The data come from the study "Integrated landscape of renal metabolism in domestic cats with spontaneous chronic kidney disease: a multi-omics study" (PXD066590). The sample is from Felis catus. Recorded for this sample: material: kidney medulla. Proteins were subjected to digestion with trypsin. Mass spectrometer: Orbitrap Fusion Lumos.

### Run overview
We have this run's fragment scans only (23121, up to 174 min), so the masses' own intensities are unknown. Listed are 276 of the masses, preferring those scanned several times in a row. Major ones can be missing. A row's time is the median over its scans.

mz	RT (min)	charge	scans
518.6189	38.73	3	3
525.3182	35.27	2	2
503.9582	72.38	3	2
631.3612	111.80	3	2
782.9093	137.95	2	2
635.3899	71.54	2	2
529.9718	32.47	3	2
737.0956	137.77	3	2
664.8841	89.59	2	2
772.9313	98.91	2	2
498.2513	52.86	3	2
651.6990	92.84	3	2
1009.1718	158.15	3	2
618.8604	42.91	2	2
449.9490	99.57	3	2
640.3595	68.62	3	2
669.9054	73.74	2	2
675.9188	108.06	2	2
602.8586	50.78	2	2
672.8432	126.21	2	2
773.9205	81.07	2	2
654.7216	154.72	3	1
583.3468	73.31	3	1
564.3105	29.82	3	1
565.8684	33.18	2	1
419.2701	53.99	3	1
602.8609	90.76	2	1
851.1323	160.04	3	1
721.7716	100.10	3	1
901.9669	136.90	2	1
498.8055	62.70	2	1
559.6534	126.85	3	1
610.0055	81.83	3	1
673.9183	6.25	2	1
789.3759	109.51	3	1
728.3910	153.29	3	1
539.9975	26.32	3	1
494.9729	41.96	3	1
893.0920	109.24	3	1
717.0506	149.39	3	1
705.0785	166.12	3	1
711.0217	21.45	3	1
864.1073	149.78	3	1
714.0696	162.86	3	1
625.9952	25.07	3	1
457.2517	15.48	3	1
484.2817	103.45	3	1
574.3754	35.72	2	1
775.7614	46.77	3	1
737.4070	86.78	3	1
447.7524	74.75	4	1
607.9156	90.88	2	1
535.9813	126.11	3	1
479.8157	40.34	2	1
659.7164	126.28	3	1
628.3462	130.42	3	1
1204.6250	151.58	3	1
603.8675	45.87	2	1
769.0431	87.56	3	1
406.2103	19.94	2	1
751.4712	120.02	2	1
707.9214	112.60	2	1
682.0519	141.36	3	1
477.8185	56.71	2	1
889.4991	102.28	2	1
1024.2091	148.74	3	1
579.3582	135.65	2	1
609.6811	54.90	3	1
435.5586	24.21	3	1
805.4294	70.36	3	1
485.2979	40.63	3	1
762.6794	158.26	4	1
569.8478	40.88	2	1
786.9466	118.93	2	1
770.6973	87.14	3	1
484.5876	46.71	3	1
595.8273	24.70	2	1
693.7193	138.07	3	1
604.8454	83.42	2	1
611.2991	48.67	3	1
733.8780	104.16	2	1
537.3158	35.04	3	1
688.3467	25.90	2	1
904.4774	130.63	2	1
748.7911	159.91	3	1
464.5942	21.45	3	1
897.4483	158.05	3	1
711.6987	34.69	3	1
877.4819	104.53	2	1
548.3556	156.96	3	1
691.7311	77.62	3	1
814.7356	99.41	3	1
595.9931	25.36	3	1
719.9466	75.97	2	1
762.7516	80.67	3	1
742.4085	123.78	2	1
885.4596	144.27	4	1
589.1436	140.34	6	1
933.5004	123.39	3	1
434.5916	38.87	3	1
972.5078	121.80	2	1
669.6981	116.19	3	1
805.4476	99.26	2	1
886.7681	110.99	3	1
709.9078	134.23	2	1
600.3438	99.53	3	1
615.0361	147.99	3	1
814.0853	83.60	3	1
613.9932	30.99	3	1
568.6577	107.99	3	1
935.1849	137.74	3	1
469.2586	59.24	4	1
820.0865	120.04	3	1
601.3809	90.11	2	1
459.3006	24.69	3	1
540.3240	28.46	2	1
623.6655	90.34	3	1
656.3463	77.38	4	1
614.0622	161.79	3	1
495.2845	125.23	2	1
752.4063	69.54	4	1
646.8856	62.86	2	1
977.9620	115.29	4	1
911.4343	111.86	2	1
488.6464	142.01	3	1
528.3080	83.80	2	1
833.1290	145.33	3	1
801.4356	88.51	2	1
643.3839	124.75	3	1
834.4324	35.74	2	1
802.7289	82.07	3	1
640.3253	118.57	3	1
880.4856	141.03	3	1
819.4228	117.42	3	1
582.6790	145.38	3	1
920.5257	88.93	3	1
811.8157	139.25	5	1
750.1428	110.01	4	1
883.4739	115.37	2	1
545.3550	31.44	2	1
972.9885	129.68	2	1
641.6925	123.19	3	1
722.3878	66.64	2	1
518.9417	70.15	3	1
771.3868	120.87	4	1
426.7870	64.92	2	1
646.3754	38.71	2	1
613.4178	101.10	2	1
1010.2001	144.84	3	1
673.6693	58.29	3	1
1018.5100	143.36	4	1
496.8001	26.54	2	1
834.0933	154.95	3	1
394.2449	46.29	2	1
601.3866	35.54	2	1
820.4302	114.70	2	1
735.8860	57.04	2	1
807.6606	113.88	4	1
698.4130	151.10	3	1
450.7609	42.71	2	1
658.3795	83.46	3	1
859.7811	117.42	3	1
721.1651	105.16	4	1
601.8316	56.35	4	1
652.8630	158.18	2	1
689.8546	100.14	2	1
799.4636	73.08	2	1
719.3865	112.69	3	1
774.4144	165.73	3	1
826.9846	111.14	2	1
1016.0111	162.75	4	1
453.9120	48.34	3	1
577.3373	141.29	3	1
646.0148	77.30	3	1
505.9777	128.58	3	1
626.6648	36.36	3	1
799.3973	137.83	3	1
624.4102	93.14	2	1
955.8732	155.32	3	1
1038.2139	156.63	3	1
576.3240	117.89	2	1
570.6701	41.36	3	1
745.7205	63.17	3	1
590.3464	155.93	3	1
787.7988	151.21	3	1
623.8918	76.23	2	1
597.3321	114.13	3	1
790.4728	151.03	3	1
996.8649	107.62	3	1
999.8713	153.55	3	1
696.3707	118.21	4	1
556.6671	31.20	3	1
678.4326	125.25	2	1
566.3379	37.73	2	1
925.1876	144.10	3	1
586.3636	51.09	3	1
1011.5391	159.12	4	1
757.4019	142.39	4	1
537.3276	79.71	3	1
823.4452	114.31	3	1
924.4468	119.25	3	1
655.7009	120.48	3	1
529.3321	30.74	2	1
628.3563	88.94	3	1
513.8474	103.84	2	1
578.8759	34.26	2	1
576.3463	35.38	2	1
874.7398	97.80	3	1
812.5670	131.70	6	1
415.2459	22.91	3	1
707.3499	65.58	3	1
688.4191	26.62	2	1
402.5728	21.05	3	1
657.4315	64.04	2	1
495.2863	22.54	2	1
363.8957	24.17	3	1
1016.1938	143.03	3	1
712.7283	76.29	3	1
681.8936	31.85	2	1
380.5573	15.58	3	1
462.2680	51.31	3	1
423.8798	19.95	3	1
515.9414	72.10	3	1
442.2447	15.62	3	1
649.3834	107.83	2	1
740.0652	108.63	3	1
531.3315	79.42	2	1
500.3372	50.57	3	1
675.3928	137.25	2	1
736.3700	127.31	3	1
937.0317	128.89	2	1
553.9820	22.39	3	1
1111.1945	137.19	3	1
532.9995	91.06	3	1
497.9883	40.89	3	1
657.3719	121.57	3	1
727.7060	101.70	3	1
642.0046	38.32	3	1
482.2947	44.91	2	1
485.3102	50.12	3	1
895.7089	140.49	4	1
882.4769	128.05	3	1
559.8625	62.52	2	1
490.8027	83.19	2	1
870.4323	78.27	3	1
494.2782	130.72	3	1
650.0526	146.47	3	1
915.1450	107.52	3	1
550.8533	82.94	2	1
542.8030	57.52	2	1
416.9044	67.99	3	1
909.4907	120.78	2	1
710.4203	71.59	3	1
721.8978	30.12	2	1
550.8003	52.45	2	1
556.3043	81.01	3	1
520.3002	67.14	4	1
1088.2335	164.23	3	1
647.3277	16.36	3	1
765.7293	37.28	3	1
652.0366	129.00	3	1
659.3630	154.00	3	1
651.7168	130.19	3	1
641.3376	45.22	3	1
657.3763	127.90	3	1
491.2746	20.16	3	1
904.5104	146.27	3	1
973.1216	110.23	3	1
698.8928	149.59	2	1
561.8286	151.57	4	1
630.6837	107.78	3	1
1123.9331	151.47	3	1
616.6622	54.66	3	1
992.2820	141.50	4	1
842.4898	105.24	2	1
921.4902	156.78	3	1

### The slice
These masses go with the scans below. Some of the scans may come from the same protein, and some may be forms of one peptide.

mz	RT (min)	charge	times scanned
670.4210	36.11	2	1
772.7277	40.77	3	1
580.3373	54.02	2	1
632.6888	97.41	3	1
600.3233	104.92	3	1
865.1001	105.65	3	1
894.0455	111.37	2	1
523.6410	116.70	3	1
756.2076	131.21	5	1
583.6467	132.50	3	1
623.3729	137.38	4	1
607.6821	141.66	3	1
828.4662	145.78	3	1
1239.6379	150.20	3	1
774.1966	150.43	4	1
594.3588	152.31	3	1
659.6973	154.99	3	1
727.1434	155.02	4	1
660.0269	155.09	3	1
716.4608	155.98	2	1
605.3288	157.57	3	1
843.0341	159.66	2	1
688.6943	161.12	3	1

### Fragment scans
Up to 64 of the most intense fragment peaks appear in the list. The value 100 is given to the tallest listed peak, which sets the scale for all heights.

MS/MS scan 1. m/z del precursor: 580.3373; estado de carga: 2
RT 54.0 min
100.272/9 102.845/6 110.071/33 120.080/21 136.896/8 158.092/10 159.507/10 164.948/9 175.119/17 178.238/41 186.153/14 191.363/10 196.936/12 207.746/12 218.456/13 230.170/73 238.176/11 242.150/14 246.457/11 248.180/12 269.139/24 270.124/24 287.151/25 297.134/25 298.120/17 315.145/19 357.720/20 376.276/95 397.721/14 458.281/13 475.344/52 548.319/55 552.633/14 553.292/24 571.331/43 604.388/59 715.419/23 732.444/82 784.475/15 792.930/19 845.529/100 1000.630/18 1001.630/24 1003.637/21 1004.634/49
Matched peaks: no ion series assigned
Candidates, best first: no peptide assigned

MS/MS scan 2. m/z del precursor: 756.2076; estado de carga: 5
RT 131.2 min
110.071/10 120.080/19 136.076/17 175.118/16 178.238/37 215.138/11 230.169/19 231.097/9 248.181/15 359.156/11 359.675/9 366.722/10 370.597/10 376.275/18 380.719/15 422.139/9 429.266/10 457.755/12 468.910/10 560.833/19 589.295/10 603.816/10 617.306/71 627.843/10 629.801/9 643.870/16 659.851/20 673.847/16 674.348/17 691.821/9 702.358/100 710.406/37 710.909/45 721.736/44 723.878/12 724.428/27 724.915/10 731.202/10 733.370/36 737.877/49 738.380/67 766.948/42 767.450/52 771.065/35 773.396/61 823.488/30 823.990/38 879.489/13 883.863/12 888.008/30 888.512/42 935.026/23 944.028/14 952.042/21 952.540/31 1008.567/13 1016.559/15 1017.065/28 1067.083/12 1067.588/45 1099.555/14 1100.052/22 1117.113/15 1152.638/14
Matched peaks: 110.07 -> imm. H, 175.12 -> y1, 215.14 -> int(TI), 230.17 -> tag ion, 231.10 -> int(TE), 359.16 -> int(TEQ), 380.72 -> b5++, 429.27 -> b2, 457.76 -> b7-H2O++, 560.83 -> y9++, 617.31 -> b10++, 673.85 -> b11++, 674.35 -> b11++ isotope, 702.36 -> b12++, 710.41 -> y12++, 710.91 -> y12++ isotope, 737.88 -> b13++, 738.38 -> b13++ isotope, 766.95 -> y13++, 767.45 -> y13++ isotope, 773.40 -> b14++, 823.49 -> y14++, 823.99 -> y14++ isotope, 879.49 -> y15-NH3++, 888.01 -> y15++, 888.51 -> y7-H2O, 952.04 -> y16++, 952.54 -> y16++ isotope, 1016.56 -> y17++, 1017.07 -> y17++ isotope, 1067.08 -> y18++
Candidates, best first: {"(tmt)-QAPPHATEDGIGAAVTEQELLALDTIRPEHVLR": 0.98}

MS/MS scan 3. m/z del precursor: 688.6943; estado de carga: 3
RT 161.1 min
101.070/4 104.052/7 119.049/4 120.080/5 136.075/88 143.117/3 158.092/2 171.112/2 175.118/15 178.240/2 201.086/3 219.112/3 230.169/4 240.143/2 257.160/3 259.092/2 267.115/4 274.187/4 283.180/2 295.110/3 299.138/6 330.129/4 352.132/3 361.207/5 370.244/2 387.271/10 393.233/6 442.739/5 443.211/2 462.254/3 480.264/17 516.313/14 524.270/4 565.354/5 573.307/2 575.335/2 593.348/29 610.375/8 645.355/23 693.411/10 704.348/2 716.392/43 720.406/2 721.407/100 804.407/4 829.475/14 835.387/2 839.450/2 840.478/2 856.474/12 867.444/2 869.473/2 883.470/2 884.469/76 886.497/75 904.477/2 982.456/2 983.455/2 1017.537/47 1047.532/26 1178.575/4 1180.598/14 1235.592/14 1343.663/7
Matched peaks: 101.07 -> imm. Q, 104.05 -> imm. M, 136.08 -> imm. Y, 143.12 -> int(GL-CO), 158.09 -> y1-NH3, 171.11 -> int(GL), 175.12 -> y1, 201.09 -> int(AE), 230.17 -> tag ion, 257.16 -> y2-NH3, 259.09 -> int(EE), 267.12 -> int(YM-CO), 274.19 -> y2, 295.11 -> int(YM), 330.13 -> int(AEE), 352.13 -> int(YMG), 370.24 -> y3-NH3, 387.27 -> y3, 393.23 -> b1, 443.21 -> int(LAEE), 462.25 -> b2-H2O, 480.26 -> b2, 516.31 -> y4, 565.35 -> a3, 575.34 -> b3-H2O, 593.35 -> b3, 645.36 -> y5, 693.41 -> a4, 716.39 -> y6, 721.41 -> b4, 829.48 -> y7, 856.47 -> a5, 867.44 -> b5-NH3, 869.47 -> y8-NH3, 884.47 -> b5, 886.50 -> y8, 1017.54 -> y9, 1047.53 -> b6, 1178.58 -> b7, 1180.60 -> y10, 1235.59 -> b8, 1343.66 -> y11
Candidates, best first: {"(tmt)-YSLQYYMGLAEELVR": 0.99}

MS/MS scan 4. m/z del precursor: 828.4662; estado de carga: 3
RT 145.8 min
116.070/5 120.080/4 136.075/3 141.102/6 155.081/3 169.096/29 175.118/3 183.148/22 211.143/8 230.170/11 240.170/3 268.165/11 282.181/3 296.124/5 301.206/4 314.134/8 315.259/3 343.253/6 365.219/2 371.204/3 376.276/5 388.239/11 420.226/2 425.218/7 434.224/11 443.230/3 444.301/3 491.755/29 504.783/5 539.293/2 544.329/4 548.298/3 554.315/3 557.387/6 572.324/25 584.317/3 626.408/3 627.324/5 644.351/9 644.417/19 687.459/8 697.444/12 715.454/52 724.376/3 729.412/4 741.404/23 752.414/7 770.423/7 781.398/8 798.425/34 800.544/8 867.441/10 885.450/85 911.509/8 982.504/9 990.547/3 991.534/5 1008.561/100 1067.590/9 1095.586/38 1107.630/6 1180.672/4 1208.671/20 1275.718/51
Matched peaks: 120.08 -> imm. F, 141.10 -> int(PA-CO), 155.08 -> int(GP), 169.10 -> int(PA), 175.12 -> y1, 183.15 -> int(PI-CO), 211.14 -> int(PI), 230.17 -> tag ion, 268.17 -> int(PAV), 282.18 -> int(IPA), 296.12 -> int(PTD-H2O), 301.21 -> b1, 314.13 -> int(PTD), 365.22 -> int(PAVP), 371.20 -> y7++, 388.24 -> b2, 420.23 -> int(PPPAG), 504.78 -> y10++, 544.33 -> a4, 554.32 -> y11++, 572.32 -> b4, 627.32 -> y6-NH3, 644.35 -> y6, 724.38 -> y7-NH3, 741.40 -> y7, 752.41 -> b6-H2O, 770.42 -> b6, 781.40 -> y8-NH3, 798.43 -> y8, 867.44 -> b7-H2O, 885.45 -> b7, 911.51 -> y9, 982.50 -> b8, 991.53 -> y10-NH3, 1008.56 -> y10, 1067.59 -> a9, 1095.59 -> b9, 1107.63 -> y11, 1180.67 -> a10, 1208.67 -> b10, 1275.72 -> y13
Candidates, best first: {"(tmt)-ASPSPTDPIIPAVPIGPPPAGFR": 0.99}

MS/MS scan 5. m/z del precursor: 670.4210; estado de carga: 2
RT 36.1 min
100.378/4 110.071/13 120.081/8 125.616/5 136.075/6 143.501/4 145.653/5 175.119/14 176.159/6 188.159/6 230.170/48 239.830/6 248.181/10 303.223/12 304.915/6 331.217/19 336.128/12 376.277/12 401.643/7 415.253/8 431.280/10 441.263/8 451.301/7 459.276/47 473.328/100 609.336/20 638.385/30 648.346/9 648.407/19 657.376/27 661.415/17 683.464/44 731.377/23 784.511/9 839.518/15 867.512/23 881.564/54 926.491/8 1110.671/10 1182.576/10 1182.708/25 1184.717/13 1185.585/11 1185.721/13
Matched peaks: 230.17 -> tag ion, 303.22 -> a1, 331.22 -> b1, 376.28 -> y1, 431.28 -> a2, 441.26 -> b2-H2O, 459.28 -> b2, 473.33 -> y2, 657.38 -> b4, 661.42 -> p-H2O++, 683.46 -> y4, 784.51 -> y5, 839.52 -> a6, 867.51 -> b6, 881.56 -> y6
Candidates, best first: {"(tmt)-TQPTPLPK(tmt)": 0.99}

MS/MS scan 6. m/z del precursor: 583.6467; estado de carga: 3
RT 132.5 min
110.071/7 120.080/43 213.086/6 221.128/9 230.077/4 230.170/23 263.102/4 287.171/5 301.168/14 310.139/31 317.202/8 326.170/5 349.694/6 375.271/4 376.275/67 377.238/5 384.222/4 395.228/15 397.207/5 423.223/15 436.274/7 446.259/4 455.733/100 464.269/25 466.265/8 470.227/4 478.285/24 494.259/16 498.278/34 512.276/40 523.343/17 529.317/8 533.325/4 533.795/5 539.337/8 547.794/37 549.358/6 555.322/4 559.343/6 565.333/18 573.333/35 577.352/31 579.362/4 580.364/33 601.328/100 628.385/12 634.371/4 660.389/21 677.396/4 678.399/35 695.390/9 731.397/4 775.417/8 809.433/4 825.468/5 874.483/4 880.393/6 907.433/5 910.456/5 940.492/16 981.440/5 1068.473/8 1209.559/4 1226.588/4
Matched peaks: 120.08 -> imm. F, 230.17 -> tag ion, 376.28 -> y1, 377.24 -> b1, 478.29 -> b2, 523.34 -> y2, 549.36 -> a3, 559.34 -> b3-H2O, 577.35 -> b3, 580.36 -> y3, 660.39 -> b4-H2O, 678.40 -> b4, 695.39 -> y4, 809.43 -> y5, 825.47 -> b5, 907.43 -> y6-NH3, 940.49 -> b6, 1209.56 -> b9-NH3, 1226.59 -> b9
Candidates, best first: {"(tmt)-FTVTFDNDGFK(tmt)": 0.99}

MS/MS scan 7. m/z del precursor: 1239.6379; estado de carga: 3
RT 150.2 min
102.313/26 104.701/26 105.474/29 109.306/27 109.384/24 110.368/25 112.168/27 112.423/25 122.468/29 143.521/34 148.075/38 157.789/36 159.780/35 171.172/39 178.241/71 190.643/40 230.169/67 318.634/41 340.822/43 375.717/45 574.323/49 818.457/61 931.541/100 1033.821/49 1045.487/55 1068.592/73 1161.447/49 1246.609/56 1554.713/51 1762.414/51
Matched peaks: 230.17 -> tag ion, 574.32 -> b4, 818.46 -> y5, 931.54 -> y6, 1068.59 -> y7, 1246.61 -> b10
Candidates, best first: {"(tmt)-AAMANLC(cam)IGDVITAIDGENTSSLTHLEAQNK(tmt) at M+1": 0.55, "something unlisted": 0.45}

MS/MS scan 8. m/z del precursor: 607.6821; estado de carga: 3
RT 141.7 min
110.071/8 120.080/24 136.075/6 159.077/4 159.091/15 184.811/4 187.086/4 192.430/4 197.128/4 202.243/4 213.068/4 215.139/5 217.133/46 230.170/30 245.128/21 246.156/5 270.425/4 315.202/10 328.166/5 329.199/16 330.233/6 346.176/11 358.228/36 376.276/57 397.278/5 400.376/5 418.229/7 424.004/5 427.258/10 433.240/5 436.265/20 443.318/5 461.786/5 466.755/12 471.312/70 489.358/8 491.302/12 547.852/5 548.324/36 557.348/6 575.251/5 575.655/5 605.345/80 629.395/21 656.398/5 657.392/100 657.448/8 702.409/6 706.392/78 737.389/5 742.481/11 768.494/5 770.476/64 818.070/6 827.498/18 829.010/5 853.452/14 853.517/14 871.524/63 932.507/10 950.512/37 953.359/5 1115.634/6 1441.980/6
Matched peaks: 120.08 -> imm. F, 159.08 -> int(TG), 159.09 -> imm. W, 197.13 -> int(IT-H2O), 215.14 -> int(IT), 217.13 -> int(PF-CO), 230.17 -> tag ion, 245.13 -> int(PF), 246.16 -> y2++, 328.17 -> int(TPF-H2O), 330.23 -> a1, 346.18 -> int(TPF), 358.23 -> b1, 376.28 -> y1, 418.23 -> y6-H2O++, 443.32 -> a2, 466.76 -> y7-H2O++, 471.31 -> b2, 491.30 -> y2, 548.32 -> y3, 605.35 -> y4, 629.40 -> a3, 657.39 -> b3, 706.39 -> y5, 742.48 -> a4, 770.48 -> b4, 853.52 -> b5-H2O, 871.52 -> b5, 932.51 -> y7-H2O, 950.51 -> y7, 1115.63 -> b7
Candidates, best first: {"(tmt)-QLWITPFTGGDK(tmt)": 0.99}

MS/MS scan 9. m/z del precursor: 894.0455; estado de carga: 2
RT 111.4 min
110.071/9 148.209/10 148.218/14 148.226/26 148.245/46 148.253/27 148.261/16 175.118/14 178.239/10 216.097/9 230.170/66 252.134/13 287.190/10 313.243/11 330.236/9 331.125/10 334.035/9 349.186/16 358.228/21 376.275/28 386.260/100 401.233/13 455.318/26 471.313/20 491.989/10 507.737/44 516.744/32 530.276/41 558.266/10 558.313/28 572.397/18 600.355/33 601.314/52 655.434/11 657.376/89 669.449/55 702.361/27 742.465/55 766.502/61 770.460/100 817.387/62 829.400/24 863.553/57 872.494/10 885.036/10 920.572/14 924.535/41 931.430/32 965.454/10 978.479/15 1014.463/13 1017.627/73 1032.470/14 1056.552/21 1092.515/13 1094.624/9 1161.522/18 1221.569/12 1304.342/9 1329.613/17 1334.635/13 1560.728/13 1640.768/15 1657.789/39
Matched peaks: 230.17 -> tag ion, 252.13 -> int(PGP), 287.19 -> b1, 330.24 -> a2, 349.19 -> int(PGPP), 358.23 -> b2, 376.28 -> y1, 471.31 -> b3, 572.40 -> y3, 600.36 -> b4, 657.38 -> b5, 669.45 -> y4, 742.47 -> a6, 766.50 -> y5, 770.46 -> b6, 863.55 -> y6, 885.04 -> p-H2O++, 920.57 -> y7, 924.54 -> b8, 1017.63 -> y8
Candidates, best first: {"(tmt)-GALEGLPGPPPPVK(tmt)": 0.99}

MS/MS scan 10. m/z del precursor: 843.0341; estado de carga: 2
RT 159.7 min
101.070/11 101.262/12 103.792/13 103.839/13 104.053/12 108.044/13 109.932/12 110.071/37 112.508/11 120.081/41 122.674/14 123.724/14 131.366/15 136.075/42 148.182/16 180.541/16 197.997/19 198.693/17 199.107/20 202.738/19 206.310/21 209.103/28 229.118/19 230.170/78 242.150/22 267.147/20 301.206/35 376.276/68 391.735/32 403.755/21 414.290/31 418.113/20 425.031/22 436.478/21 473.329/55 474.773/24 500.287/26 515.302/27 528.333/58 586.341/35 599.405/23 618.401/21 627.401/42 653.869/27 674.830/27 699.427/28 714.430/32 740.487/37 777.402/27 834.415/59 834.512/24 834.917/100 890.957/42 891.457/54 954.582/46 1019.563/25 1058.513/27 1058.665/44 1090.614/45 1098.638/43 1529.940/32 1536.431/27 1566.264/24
Matched peaks: 230.17 -> tag ion, 301.21 -> b1, 376.28 -> y1, 414.29 -> b2, 528.33 -> b3, 599.41 -> a4, 618.40 -> y3, 627.40 -> b4, 740.49 -> b5, 834.51 -> p-NH3++, 954.58 -> b7, 1058.67 -> y7
Candidates, best first: {"(tmt)-ALNVIVDLLEK(tmt)": 0.99}

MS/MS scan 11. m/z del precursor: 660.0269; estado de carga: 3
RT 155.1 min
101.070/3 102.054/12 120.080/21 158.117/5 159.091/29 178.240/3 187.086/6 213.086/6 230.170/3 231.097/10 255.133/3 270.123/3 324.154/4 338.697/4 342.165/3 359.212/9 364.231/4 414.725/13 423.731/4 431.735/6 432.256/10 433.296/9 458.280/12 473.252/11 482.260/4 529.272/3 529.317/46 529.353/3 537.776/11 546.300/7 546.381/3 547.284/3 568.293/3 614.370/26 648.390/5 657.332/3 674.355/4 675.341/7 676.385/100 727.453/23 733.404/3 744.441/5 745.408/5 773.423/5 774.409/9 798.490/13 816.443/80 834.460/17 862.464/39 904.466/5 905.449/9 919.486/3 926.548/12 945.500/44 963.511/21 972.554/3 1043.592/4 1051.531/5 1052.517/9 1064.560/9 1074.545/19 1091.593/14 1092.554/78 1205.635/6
Matched peaks: 101.07 -> imm. Q, 120.08 -> imm. F, 230.17 -> tag ion, 432.26 -> y4, 529.27 -> y5-H2O, 547.28 -> y5, 614.37 -> b4, 657.33 -> y6-H2O, 675.34 -> y6, 727.45 -> b5, 774.41 -> y7, 798.49 -> b6, 905.45 -> y8, 926.55 -> b7, 1052.52 -> y9
Candidates, best first: {"(tmt)-IVGDLAQFMVQN(deam)GLSR": 0.55, "(tmt)-IVGDLAQFMVQ(deam)NGLSR": 0.30}
The doubt is over which residue is modified.

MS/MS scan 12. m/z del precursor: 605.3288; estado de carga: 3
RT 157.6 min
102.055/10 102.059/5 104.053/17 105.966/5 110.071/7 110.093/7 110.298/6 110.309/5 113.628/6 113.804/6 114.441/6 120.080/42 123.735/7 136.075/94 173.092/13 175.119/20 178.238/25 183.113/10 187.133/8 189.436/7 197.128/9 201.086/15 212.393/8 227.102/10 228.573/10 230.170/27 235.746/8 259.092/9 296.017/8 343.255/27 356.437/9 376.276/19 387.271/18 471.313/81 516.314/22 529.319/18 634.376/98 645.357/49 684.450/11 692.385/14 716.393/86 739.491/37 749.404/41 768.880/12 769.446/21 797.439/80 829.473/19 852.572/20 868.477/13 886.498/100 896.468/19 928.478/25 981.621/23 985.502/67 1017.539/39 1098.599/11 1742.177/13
Compared with scan 3, the neutral mass is about 250.10 Da lighter. The peaks in common include scan 3's y1, y3, y4, y5, y6, y7, y8 and y9. Moved by the same mass: scan 3's b3 to 343.26 (b1 here), b4 to 471.31 (b2 here), b5 to 634.38 (b3 here), b6 to 797.44 (b4 here), b7 to 928.48 (b5 here).
Matched peaks: 102.06 -> imm. E, 104.05 -> imm. M, 136.08 -> imm. Y, 173.09 -> int(AE-CO), 175.12 -> y1, 201.09 -> int(AE), 230.17 -> tag ion, 259.09 -> int(EE), 343.26 -> b1, 387.27 -> y3, 471.31 -> b2, 516.31 -> y4, 634.38 -> b3, 645.36 -> y5, 716.39 -> y6, 769.45 -> a4, 797.44 -> b4, 829.47 -> y7, 886.50 -> y8, 928.48 -> b5, 985.50 -> b6, 1017.54 -> y9
Candidates, best first: {"(tmt)-LQYYMGLAEELVR": 0.99}

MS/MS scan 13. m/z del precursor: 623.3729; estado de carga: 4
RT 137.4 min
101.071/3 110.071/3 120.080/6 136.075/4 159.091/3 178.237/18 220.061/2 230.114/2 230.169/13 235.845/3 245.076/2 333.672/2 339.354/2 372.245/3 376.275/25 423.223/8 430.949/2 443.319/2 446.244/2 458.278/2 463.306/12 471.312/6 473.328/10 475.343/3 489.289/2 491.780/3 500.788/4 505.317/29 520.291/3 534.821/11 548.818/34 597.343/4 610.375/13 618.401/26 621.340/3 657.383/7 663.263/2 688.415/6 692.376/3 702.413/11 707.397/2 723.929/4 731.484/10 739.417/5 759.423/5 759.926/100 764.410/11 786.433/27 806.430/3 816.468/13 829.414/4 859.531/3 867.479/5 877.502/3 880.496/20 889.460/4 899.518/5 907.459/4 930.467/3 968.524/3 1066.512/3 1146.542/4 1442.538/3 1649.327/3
Matched peaks: 101.07 -> imm. Q, 230.17 -> tag ion, 376.28 -> y1, 423.22 -> int(PPLD), 458.28 -> b2, 505.32 -> y2, 548.82 -> b9++, 597.34 -> b10++, 618.40 -> y3, 702.41 -> b12++, 731.48 -> y4, 759.93 -> b13++, 816.47 -> b14++, 880.50 -> b15++
Candidates, best first: {"(tmt)-VEGRPGASLPPLDLQLLEK(tmt)": 0.99}

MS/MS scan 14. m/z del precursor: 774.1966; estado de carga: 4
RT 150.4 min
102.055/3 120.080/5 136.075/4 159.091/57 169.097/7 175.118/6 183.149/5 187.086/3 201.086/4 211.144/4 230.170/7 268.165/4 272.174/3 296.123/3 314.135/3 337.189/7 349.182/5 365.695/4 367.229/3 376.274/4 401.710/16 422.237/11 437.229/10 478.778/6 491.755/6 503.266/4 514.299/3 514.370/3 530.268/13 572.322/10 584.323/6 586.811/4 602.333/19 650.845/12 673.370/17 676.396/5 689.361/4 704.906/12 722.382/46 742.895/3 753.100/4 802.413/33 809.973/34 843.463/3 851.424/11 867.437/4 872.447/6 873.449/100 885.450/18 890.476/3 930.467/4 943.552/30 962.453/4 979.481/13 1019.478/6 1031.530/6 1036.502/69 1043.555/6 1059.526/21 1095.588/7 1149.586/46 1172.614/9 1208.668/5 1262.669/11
Compared with scan 4, this peptide measures about 610.38 Da heavier. Shared peaks include scan 4's b4, b7, b9, b10 and y1. Shifted by that mass, divided by the ion's charge: scan 4's y7++ to 676.40 (y12++ here), y10++ to 809.97 (y15++ here).
Matched peaks: 120.08 -> imm. F, 175.12 -> y1, 230.17 -> tag ion, 514.37 -> y4, 572.32 -> b4, 676.40 -> y12++, 704.91 -> y13++, 809.97 -> y15++, 867.44 -> b7-H2O, 885.45 -> b7, 943.55 -> y18++, 1095.59 -> b9, 1208.67 -> b10
Candidates, best first: {"(tmt)-ASPSPTDPIIPAVPIGPPPAGFRDILLR": 0.85, "something unlisted": 0.15}
Probably co-isolated: (tmt)-DASVAEAWLLGQEPYLSSR [z=3] - 349.18 -> y3, 503.27 -> b3, 602.33 -> b4, 673.37 -> b5, 722.38 -> y6, 802.41 -> b6, 851.42 -> y7, 873.45 -> b7, 979.48 -> y8, 1036.50 -> y9, 1059.53 -> b8, 1149.59 -> y10, 1172.61 -> b9, 1262.67 -> y11

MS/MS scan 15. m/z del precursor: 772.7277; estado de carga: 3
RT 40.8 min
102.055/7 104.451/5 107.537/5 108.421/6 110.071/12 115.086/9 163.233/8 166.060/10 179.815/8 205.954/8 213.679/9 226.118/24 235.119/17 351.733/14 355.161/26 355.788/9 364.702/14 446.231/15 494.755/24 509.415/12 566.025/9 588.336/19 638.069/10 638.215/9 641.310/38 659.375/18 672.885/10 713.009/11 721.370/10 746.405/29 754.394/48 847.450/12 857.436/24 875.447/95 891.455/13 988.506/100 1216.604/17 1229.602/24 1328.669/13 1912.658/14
Matched peaks: 102.06 -> imm. E, 110.07 -> imm. H, 226.12 -> int(PQ), 235.12 -> int(PH), 355.16 -> int(EPQ), 446.23 -> y8++, 494.76 -> y9++, 588.34 -> b3, 641.31 -> y6, 659.38 -> b4, 721.37 -> y13++, 746.41 -> b5, 754.39 -> y7, 847.45 -> a6, 857.44 -> b6-H2O, 875.45 -> b6, 891.46 -> y8, 988.51 -> y9, 1229.60 -> b9, 1328.67 -> b10
Candidates, best first: {"(tmt)-MNLASEPQEVPHIGSAHNR": 0.99}

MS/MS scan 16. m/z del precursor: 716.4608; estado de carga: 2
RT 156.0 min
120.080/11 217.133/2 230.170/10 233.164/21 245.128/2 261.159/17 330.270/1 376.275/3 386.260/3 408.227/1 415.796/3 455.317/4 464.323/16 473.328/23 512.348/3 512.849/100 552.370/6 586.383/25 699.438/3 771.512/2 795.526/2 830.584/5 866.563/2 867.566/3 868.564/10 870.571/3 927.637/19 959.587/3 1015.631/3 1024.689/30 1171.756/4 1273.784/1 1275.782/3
Matched peaks: 230.17 -> tag ion, 376.28 -> y1, 455.32 -> y2-H2O, 464.32 -> y4++, 473.33 -> y2, 830.58 -> y3, 927.64 -> y4, 959.59 -> b5
Candidates, best first: {"(tmt)-STSPK(tmt)PK(tmt)": 0.70, "something unlisted": 0.30}

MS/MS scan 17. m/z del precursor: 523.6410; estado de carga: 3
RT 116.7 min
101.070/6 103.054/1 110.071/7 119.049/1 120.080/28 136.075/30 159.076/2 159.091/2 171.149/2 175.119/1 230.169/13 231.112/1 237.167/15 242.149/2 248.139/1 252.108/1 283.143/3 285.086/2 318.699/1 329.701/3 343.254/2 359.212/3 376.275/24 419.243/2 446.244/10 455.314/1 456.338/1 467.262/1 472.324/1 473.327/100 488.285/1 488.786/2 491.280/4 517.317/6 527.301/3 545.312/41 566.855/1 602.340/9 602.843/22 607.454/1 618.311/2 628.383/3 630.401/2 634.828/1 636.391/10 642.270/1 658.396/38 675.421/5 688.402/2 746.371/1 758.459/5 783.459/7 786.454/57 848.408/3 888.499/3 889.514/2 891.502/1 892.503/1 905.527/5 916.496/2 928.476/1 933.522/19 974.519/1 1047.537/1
Matched peaks: 101.07 -> imm. Q, 120.08 -> imm. F, 136.08 -> imm. Y, 230.17 -> tag ion, 237.17 -> y2++, 242.15 -> int(LQ), 318.70 -> y3++, 359.21 -> b1, 376.28 -> y1, 446.24 -> b2, 455.31 -> y2-H2O, 473.33 -> y2, 488.29 -> int(VLQF), 517.32 -> a3, 527.30 -> b3-H2O, 545.31 -> b3, 630.40 -> a4, 636.39 -> y3, 658.40 -> b4, 758.46 -> a5, 783.46 -> y4, 786.45 -> b5, 905.53 -> a6, 916.50 -> b6-NH3, 933.52 -> b6
Candidates, best first: {"(tmt)-ESVLQFYPK(tmt)": 0.99}

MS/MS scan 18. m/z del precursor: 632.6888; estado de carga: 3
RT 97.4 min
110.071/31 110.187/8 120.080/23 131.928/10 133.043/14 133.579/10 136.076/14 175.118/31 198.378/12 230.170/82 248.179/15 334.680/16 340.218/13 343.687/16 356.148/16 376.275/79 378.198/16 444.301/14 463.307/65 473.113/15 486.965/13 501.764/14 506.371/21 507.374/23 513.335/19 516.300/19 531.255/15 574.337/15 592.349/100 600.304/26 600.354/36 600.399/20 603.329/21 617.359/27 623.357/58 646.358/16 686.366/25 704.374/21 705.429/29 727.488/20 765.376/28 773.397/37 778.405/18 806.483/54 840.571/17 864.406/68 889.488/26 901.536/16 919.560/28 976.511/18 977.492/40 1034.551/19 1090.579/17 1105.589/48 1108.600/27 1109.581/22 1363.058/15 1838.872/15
Matched peaks: 133.04 -> imm. C(cam), 230.17 -> tag ion, 376.28 -> y1, 463.31 -> y2, 516.30 -> b4, 574.34 -> y3-H2O, 592.35 -> y3, 603.33 -> b5, 686.37 -> b6-H2O, 704.37 -> b6, 705.43 -> y4, 806.48 -> y5, 864.41 -> b7, 919.56 -> y6, 977.49 -> b8, 1090.58 -> b9
Candidates, best first: {"(tmt)-GSAASTC(cam)ILTIESK(tmt)": 0.99}

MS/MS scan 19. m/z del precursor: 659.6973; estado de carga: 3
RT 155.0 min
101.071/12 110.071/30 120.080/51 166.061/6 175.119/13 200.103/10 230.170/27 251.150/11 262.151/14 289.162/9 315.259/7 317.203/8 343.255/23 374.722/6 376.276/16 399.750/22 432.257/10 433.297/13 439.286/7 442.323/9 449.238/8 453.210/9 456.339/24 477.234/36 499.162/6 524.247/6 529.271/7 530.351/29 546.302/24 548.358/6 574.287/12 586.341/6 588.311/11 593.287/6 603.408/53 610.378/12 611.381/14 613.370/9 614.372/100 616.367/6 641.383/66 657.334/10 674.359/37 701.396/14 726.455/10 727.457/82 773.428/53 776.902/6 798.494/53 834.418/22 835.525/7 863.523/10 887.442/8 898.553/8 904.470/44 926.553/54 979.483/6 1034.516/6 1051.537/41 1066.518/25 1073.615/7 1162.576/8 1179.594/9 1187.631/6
Matched peaks: 101.07 -> imm. Q, 120.08 -> imm. F, 175.12 -> y1, 200.10 -> int(AQ), 230.17 -> tag ion, 262.15 -> y2, 315.26 -> a1, 343.26 -> b1, 432.26 -> y4, 442.32 -> b2, 529.27 -> y5-NH3, 546.30 -> y5, 614.37 -> b4, 657.33 -> y6-NH3, 674.36 -> y6, 727.46 -> b5, 773.43 -> y7, 798.49 -> b6, 887.44 -> y8-NH3, 898.55 -> a7, 904.47 -> y8, 926.55 -> b7, 1034.52 -> y9-NH3, 1051.54 -> y9, 1073.62 -> b8, 1162.58 -> y10-NH3, 1179.59 -> y10, 1187.63 -> b9-NH3
Candidates, best first: {"(tmt)-IVGDLAQFMVQNGLSR": 0.99}

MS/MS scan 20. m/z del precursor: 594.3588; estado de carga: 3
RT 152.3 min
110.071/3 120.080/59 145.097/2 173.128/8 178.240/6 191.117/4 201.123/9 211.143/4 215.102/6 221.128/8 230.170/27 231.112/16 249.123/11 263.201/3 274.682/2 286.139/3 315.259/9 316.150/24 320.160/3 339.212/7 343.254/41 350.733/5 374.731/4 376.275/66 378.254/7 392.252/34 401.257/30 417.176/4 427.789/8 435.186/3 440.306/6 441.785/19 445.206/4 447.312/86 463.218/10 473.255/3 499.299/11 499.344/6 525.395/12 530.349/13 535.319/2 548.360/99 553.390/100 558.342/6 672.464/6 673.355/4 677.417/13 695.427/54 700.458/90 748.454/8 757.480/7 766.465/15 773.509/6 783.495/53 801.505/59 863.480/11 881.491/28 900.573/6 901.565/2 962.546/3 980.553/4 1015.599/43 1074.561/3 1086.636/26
Matched peaks: 120.08 -> imm. F, 173.13 -> int(TV-CO), 201.12 -> int(TV), 211.14 -> int(PI), 215.10 -> int(VD), 221.13 -> int(FT-CO), 230.17 -> tag ion, 231.11 -> int(FT-H2O), 249.12 -> int(FT), 274.68 -> y3++, 286.14 -> int(VDA), 315.26 -> a1, 316.15 -> int(TVD), 320.16 -> int(AFT), 339.21 -> y4-H2O++, 343.25 -> b1, 374.73 -> y5-H2O++, 376.28 -> y1, 435.19 -> int(DAFT), 440.31 -> b2, 447.31 -> y2, 463.22 -> int(FTVD), 525.40 -> a3, 530.35 -> y3-H2O, 548.36 -> y3, 553.39 -> b3, 672.46 -> a4, 673.36 -> int(PIFTVD), 677.42 -> y4-H2O, 695.43 -> y4, 700.46 -> b4, 748.45 -> y5-H2O, 766.47 -> y5, 773.51 -> a5, 783.50 -> b5-H2O, 801.51 -> b5, 863.48 -> y6-H2O, 881.49 -> y6, 900.57 -> b6, 962.55 -> y7-H2O, 980.55 -> y7, 1015.60 -> b7, 1086.64 -> b8
Candidates, best first: {"(tmt)-LPIFTVDAFTAK(tmt)": 0.99}

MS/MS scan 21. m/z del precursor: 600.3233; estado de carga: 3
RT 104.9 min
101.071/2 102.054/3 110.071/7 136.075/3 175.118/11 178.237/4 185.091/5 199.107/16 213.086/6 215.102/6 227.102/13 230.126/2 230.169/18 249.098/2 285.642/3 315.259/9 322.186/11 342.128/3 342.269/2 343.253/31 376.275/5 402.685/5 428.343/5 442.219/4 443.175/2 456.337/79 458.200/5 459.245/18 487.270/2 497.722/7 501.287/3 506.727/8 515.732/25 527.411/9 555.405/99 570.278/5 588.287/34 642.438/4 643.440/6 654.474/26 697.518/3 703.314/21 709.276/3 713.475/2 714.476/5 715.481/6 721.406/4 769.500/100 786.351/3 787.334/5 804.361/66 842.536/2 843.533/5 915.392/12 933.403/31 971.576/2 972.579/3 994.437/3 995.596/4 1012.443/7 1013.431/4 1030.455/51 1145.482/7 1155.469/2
Matched peaks: 102.05 -> imm. E, 110.07 -> imm. H, 175.12 -> y1, 185.09 -> int(DP-CO), 199.11 -> int(PE-CO), 213.09 -> int(DP), 215.10 -> int(VD), 227.10 -> int(PE), 230.13 -> y3++, 230.17 -> tag ion, 285.64 -> y4-H2O++, 315.26 -> a1, 322.19 -> y2, 342.13 -> int(DPE), 343.25 -> b1, 402.69 -> y6++, 428.34 -> a2, 442.22 -> y3-NH3, 443.18 -> int(DPET), 456.34 -> b2, 458.20 -> y7-H2O++, 459.25 -> y3, 506.73 -> y8-H2O++, 515.73 -> y8++, 527.41 -> a3, 555.41 -> b3, 570.28 -> y4-H2O, 588.29 -> y4, 654.47 -> b4, 703.31 -> y5, 709.28 -> int(PETDEH), 769.50 -> b5, 786.35 -> y6-H2O, 787.33 -> y6-NH3, 804.36 -> y6, 915.39 -> y7-H2O, 933.40 -> y7, 995.60 -> b7, 1012.44 -> y8-H2O, 1013.43 -> y8-NH3, 1030.46 -> y8, 1145.48 -> y9
Candidates, best first: {"(tmt)-LLVVDPETDEHFR": 0.99}

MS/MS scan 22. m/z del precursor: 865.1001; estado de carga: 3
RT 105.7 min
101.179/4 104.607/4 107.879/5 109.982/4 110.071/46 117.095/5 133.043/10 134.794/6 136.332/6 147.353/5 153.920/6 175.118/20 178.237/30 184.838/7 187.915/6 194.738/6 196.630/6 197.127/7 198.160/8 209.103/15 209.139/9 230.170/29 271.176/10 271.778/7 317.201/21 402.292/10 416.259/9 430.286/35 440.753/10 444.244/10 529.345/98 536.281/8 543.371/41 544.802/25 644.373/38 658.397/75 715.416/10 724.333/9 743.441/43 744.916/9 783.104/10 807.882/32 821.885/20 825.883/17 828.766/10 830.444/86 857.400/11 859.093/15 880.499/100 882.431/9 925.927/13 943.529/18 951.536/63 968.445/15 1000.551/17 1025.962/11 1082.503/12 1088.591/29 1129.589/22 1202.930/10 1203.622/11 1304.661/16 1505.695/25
Matched peaks: 110.07 -> imm. H, 133.04 -> imm. C(cam), 175.12 -> y1, 209.10 -> int(HA), 230.17 -> tag ion, 271.18 -> y2-NH3, 317.20 -> b1, 402.29 -> a2, 416.26 -> y3, 430.29 -> b2, 440.75 -> y7++, 529.35 -> y4, 543.37 -> b3, 544.80 -> y9++, 644.37 -> y5, 658.40 -> b4, 715.42 -> b5, 724.33 -> y12-NH3++, 743.44 -> y6, 821.89 -> b13++, 825.88 -> y14++, 830.44 -> b6, 857.40 -> b14++, 859.09 -> p-H2O+++, 880.50 -> y7, 882.43 -> y15++, 925.93 -> b15++, 943.53 -> b7, 951.54 -> y8, 968.45 -> y17++, 1000.55 -> b8, 1025.96 -> y18++, 1082.50 -> y19++, 1088.59 -> y9, 1129.59 -> b9, 1203.62 -> y10, 1304.66 -> y11, 1505.70 -> b12
Candidates, best first: {"(tmt)-SLLN(deam)GDIGEC(cam)TDHAHVDLQLR": 0.99}

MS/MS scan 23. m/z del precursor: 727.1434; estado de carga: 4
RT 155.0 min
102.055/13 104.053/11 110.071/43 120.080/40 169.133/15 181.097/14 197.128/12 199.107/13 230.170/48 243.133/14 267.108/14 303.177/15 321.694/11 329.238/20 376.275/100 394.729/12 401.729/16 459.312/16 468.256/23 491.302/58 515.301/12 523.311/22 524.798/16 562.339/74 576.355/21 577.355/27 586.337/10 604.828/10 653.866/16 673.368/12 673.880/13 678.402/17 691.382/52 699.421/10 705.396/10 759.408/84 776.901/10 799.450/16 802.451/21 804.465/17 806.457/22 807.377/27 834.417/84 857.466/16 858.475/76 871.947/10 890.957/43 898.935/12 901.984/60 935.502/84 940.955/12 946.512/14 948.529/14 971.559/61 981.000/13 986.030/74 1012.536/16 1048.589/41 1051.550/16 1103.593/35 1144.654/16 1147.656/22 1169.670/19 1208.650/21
Matched peaks: 102.06 -> imm. E, 104.05 -> imm. M, 110.07 -> imm. H, 120.08 -> imm. F, 230.17 -> tag ion, 243.13 -> int(EL), 329.24 -> b1, 376.28 -> y1, 468.26 -> y6++, 491.30 -> y2, 562.34 -> y3, 577.36 -> b3, 673.37 -> y4-H2O, 678.40 -> b4, 691.38 -> y4, 804.47 -> y5, 806.46 -> b5, 857.47 -> b13-H2O++, 901.98 -> b14++, 935.50 -> b6, 986.03 -> b16++, 1048.59 -> b7, 1051.55 -> b17++, 1103.59 -> y8, 1147.66 -> b8
Candidates, best first: {"(tmt)-VFTTQELVQAFTHAPAMLEADK(tmt)": 0.99}

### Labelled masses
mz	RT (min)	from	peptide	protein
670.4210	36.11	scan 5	(tmt)-TQPTPLPK(tmt)	MAP4
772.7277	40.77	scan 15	(tmt)-MNLASEPQEVPHIGSAHNR	PDLIM1
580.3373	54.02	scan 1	unknown	-
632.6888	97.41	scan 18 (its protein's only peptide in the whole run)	(tmt)-GSAASTC(cam)ILTIESK(tmt)	NEXN (rests on one peptide)
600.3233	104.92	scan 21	(tmt)-LLVVDPETDEHFR	NHERF2
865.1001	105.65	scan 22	(tmt)-SLLN(deam)GDIGEC(cam)TDHAHVDLQLR	KNG1
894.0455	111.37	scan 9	(tmt)-GALEGLPGPPPPVK(tmt)	PM20D2
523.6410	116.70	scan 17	(tmt)-ESVLQFYPK(tmt)	UBA2
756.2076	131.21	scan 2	(tmt)-QAPPHATEDGIGAAVTEQELLALDTIRPEHVLR	UNC119B
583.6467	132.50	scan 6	(tmt)-FTVTFDNDGFK(tmt)	LGALS2
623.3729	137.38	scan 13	(tmt)-VEGRPGASLPPLDLQLLEK(tmt)	pyruvate carboxylase (A0ABI8ASF2)
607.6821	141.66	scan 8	(tmt)-QLWITPFTGGDK(tmt)	ACADS
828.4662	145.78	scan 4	(tmt)-ASPSPTDPIIPAVPIGPPPAGFR	pyruvate carboxylase (A0ABI8ASF2)
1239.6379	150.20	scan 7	(tmt)-AAMANLC(cam)IGDVITAIDGENTSSLTHLEAQNK(tmt) at M+1 (uncertain)	PDLIM1, if the peptide is right
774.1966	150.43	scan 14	(tmt)-ASPSPTDPIIPAVPIGPPPAGFRDILLR	pyruvate carboxylase (A0ABI8ASF2)
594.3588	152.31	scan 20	(tmt)-LPIFTVDAFTAK(tmt)	PBLD
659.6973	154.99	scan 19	(tmt)-IVGDLAQFMVQNGLSR	pyruvate carboxylase (A0ABI8ASF2)
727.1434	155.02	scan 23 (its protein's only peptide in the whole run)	(tmt)-VFTTQELVQAFTHAPAMLEADK(tmt)	AHSA1 (rests on one peptide)
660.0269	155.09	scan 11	(tmt)-IVGDLAQFMVQN(deam)GLSR (site uncertain)	pyruvate carboxylase (A0ABI8ASF2)
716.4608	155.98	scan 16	(tmt)-STSPK(tmt)PK(tmt) (uncertain)	-
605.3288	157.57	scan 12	(tmt)-LQYYMGLAEELVR	pyruvate carboxylase (A0ABI8ASF2)
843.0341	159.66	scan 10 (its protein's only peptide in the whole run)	(tmt)-ALNVIVDLLEK(tmt)	SCRN3 (rests on one peptide)
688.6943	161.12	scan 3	(tmt)-YSLQYYMGLAEELVR	pyruvate carboxylase (A0ABI8ASF2)

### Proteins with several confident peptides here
- Scans 3, 4, 11, 12, 13, 14 and 19: 6 peptides of pyruvate carboxylase (PC, A0ABI8ASF2). These scans cover residues 585-612, 783-797, 978-993 and 1039-1057 of its 1243 residues.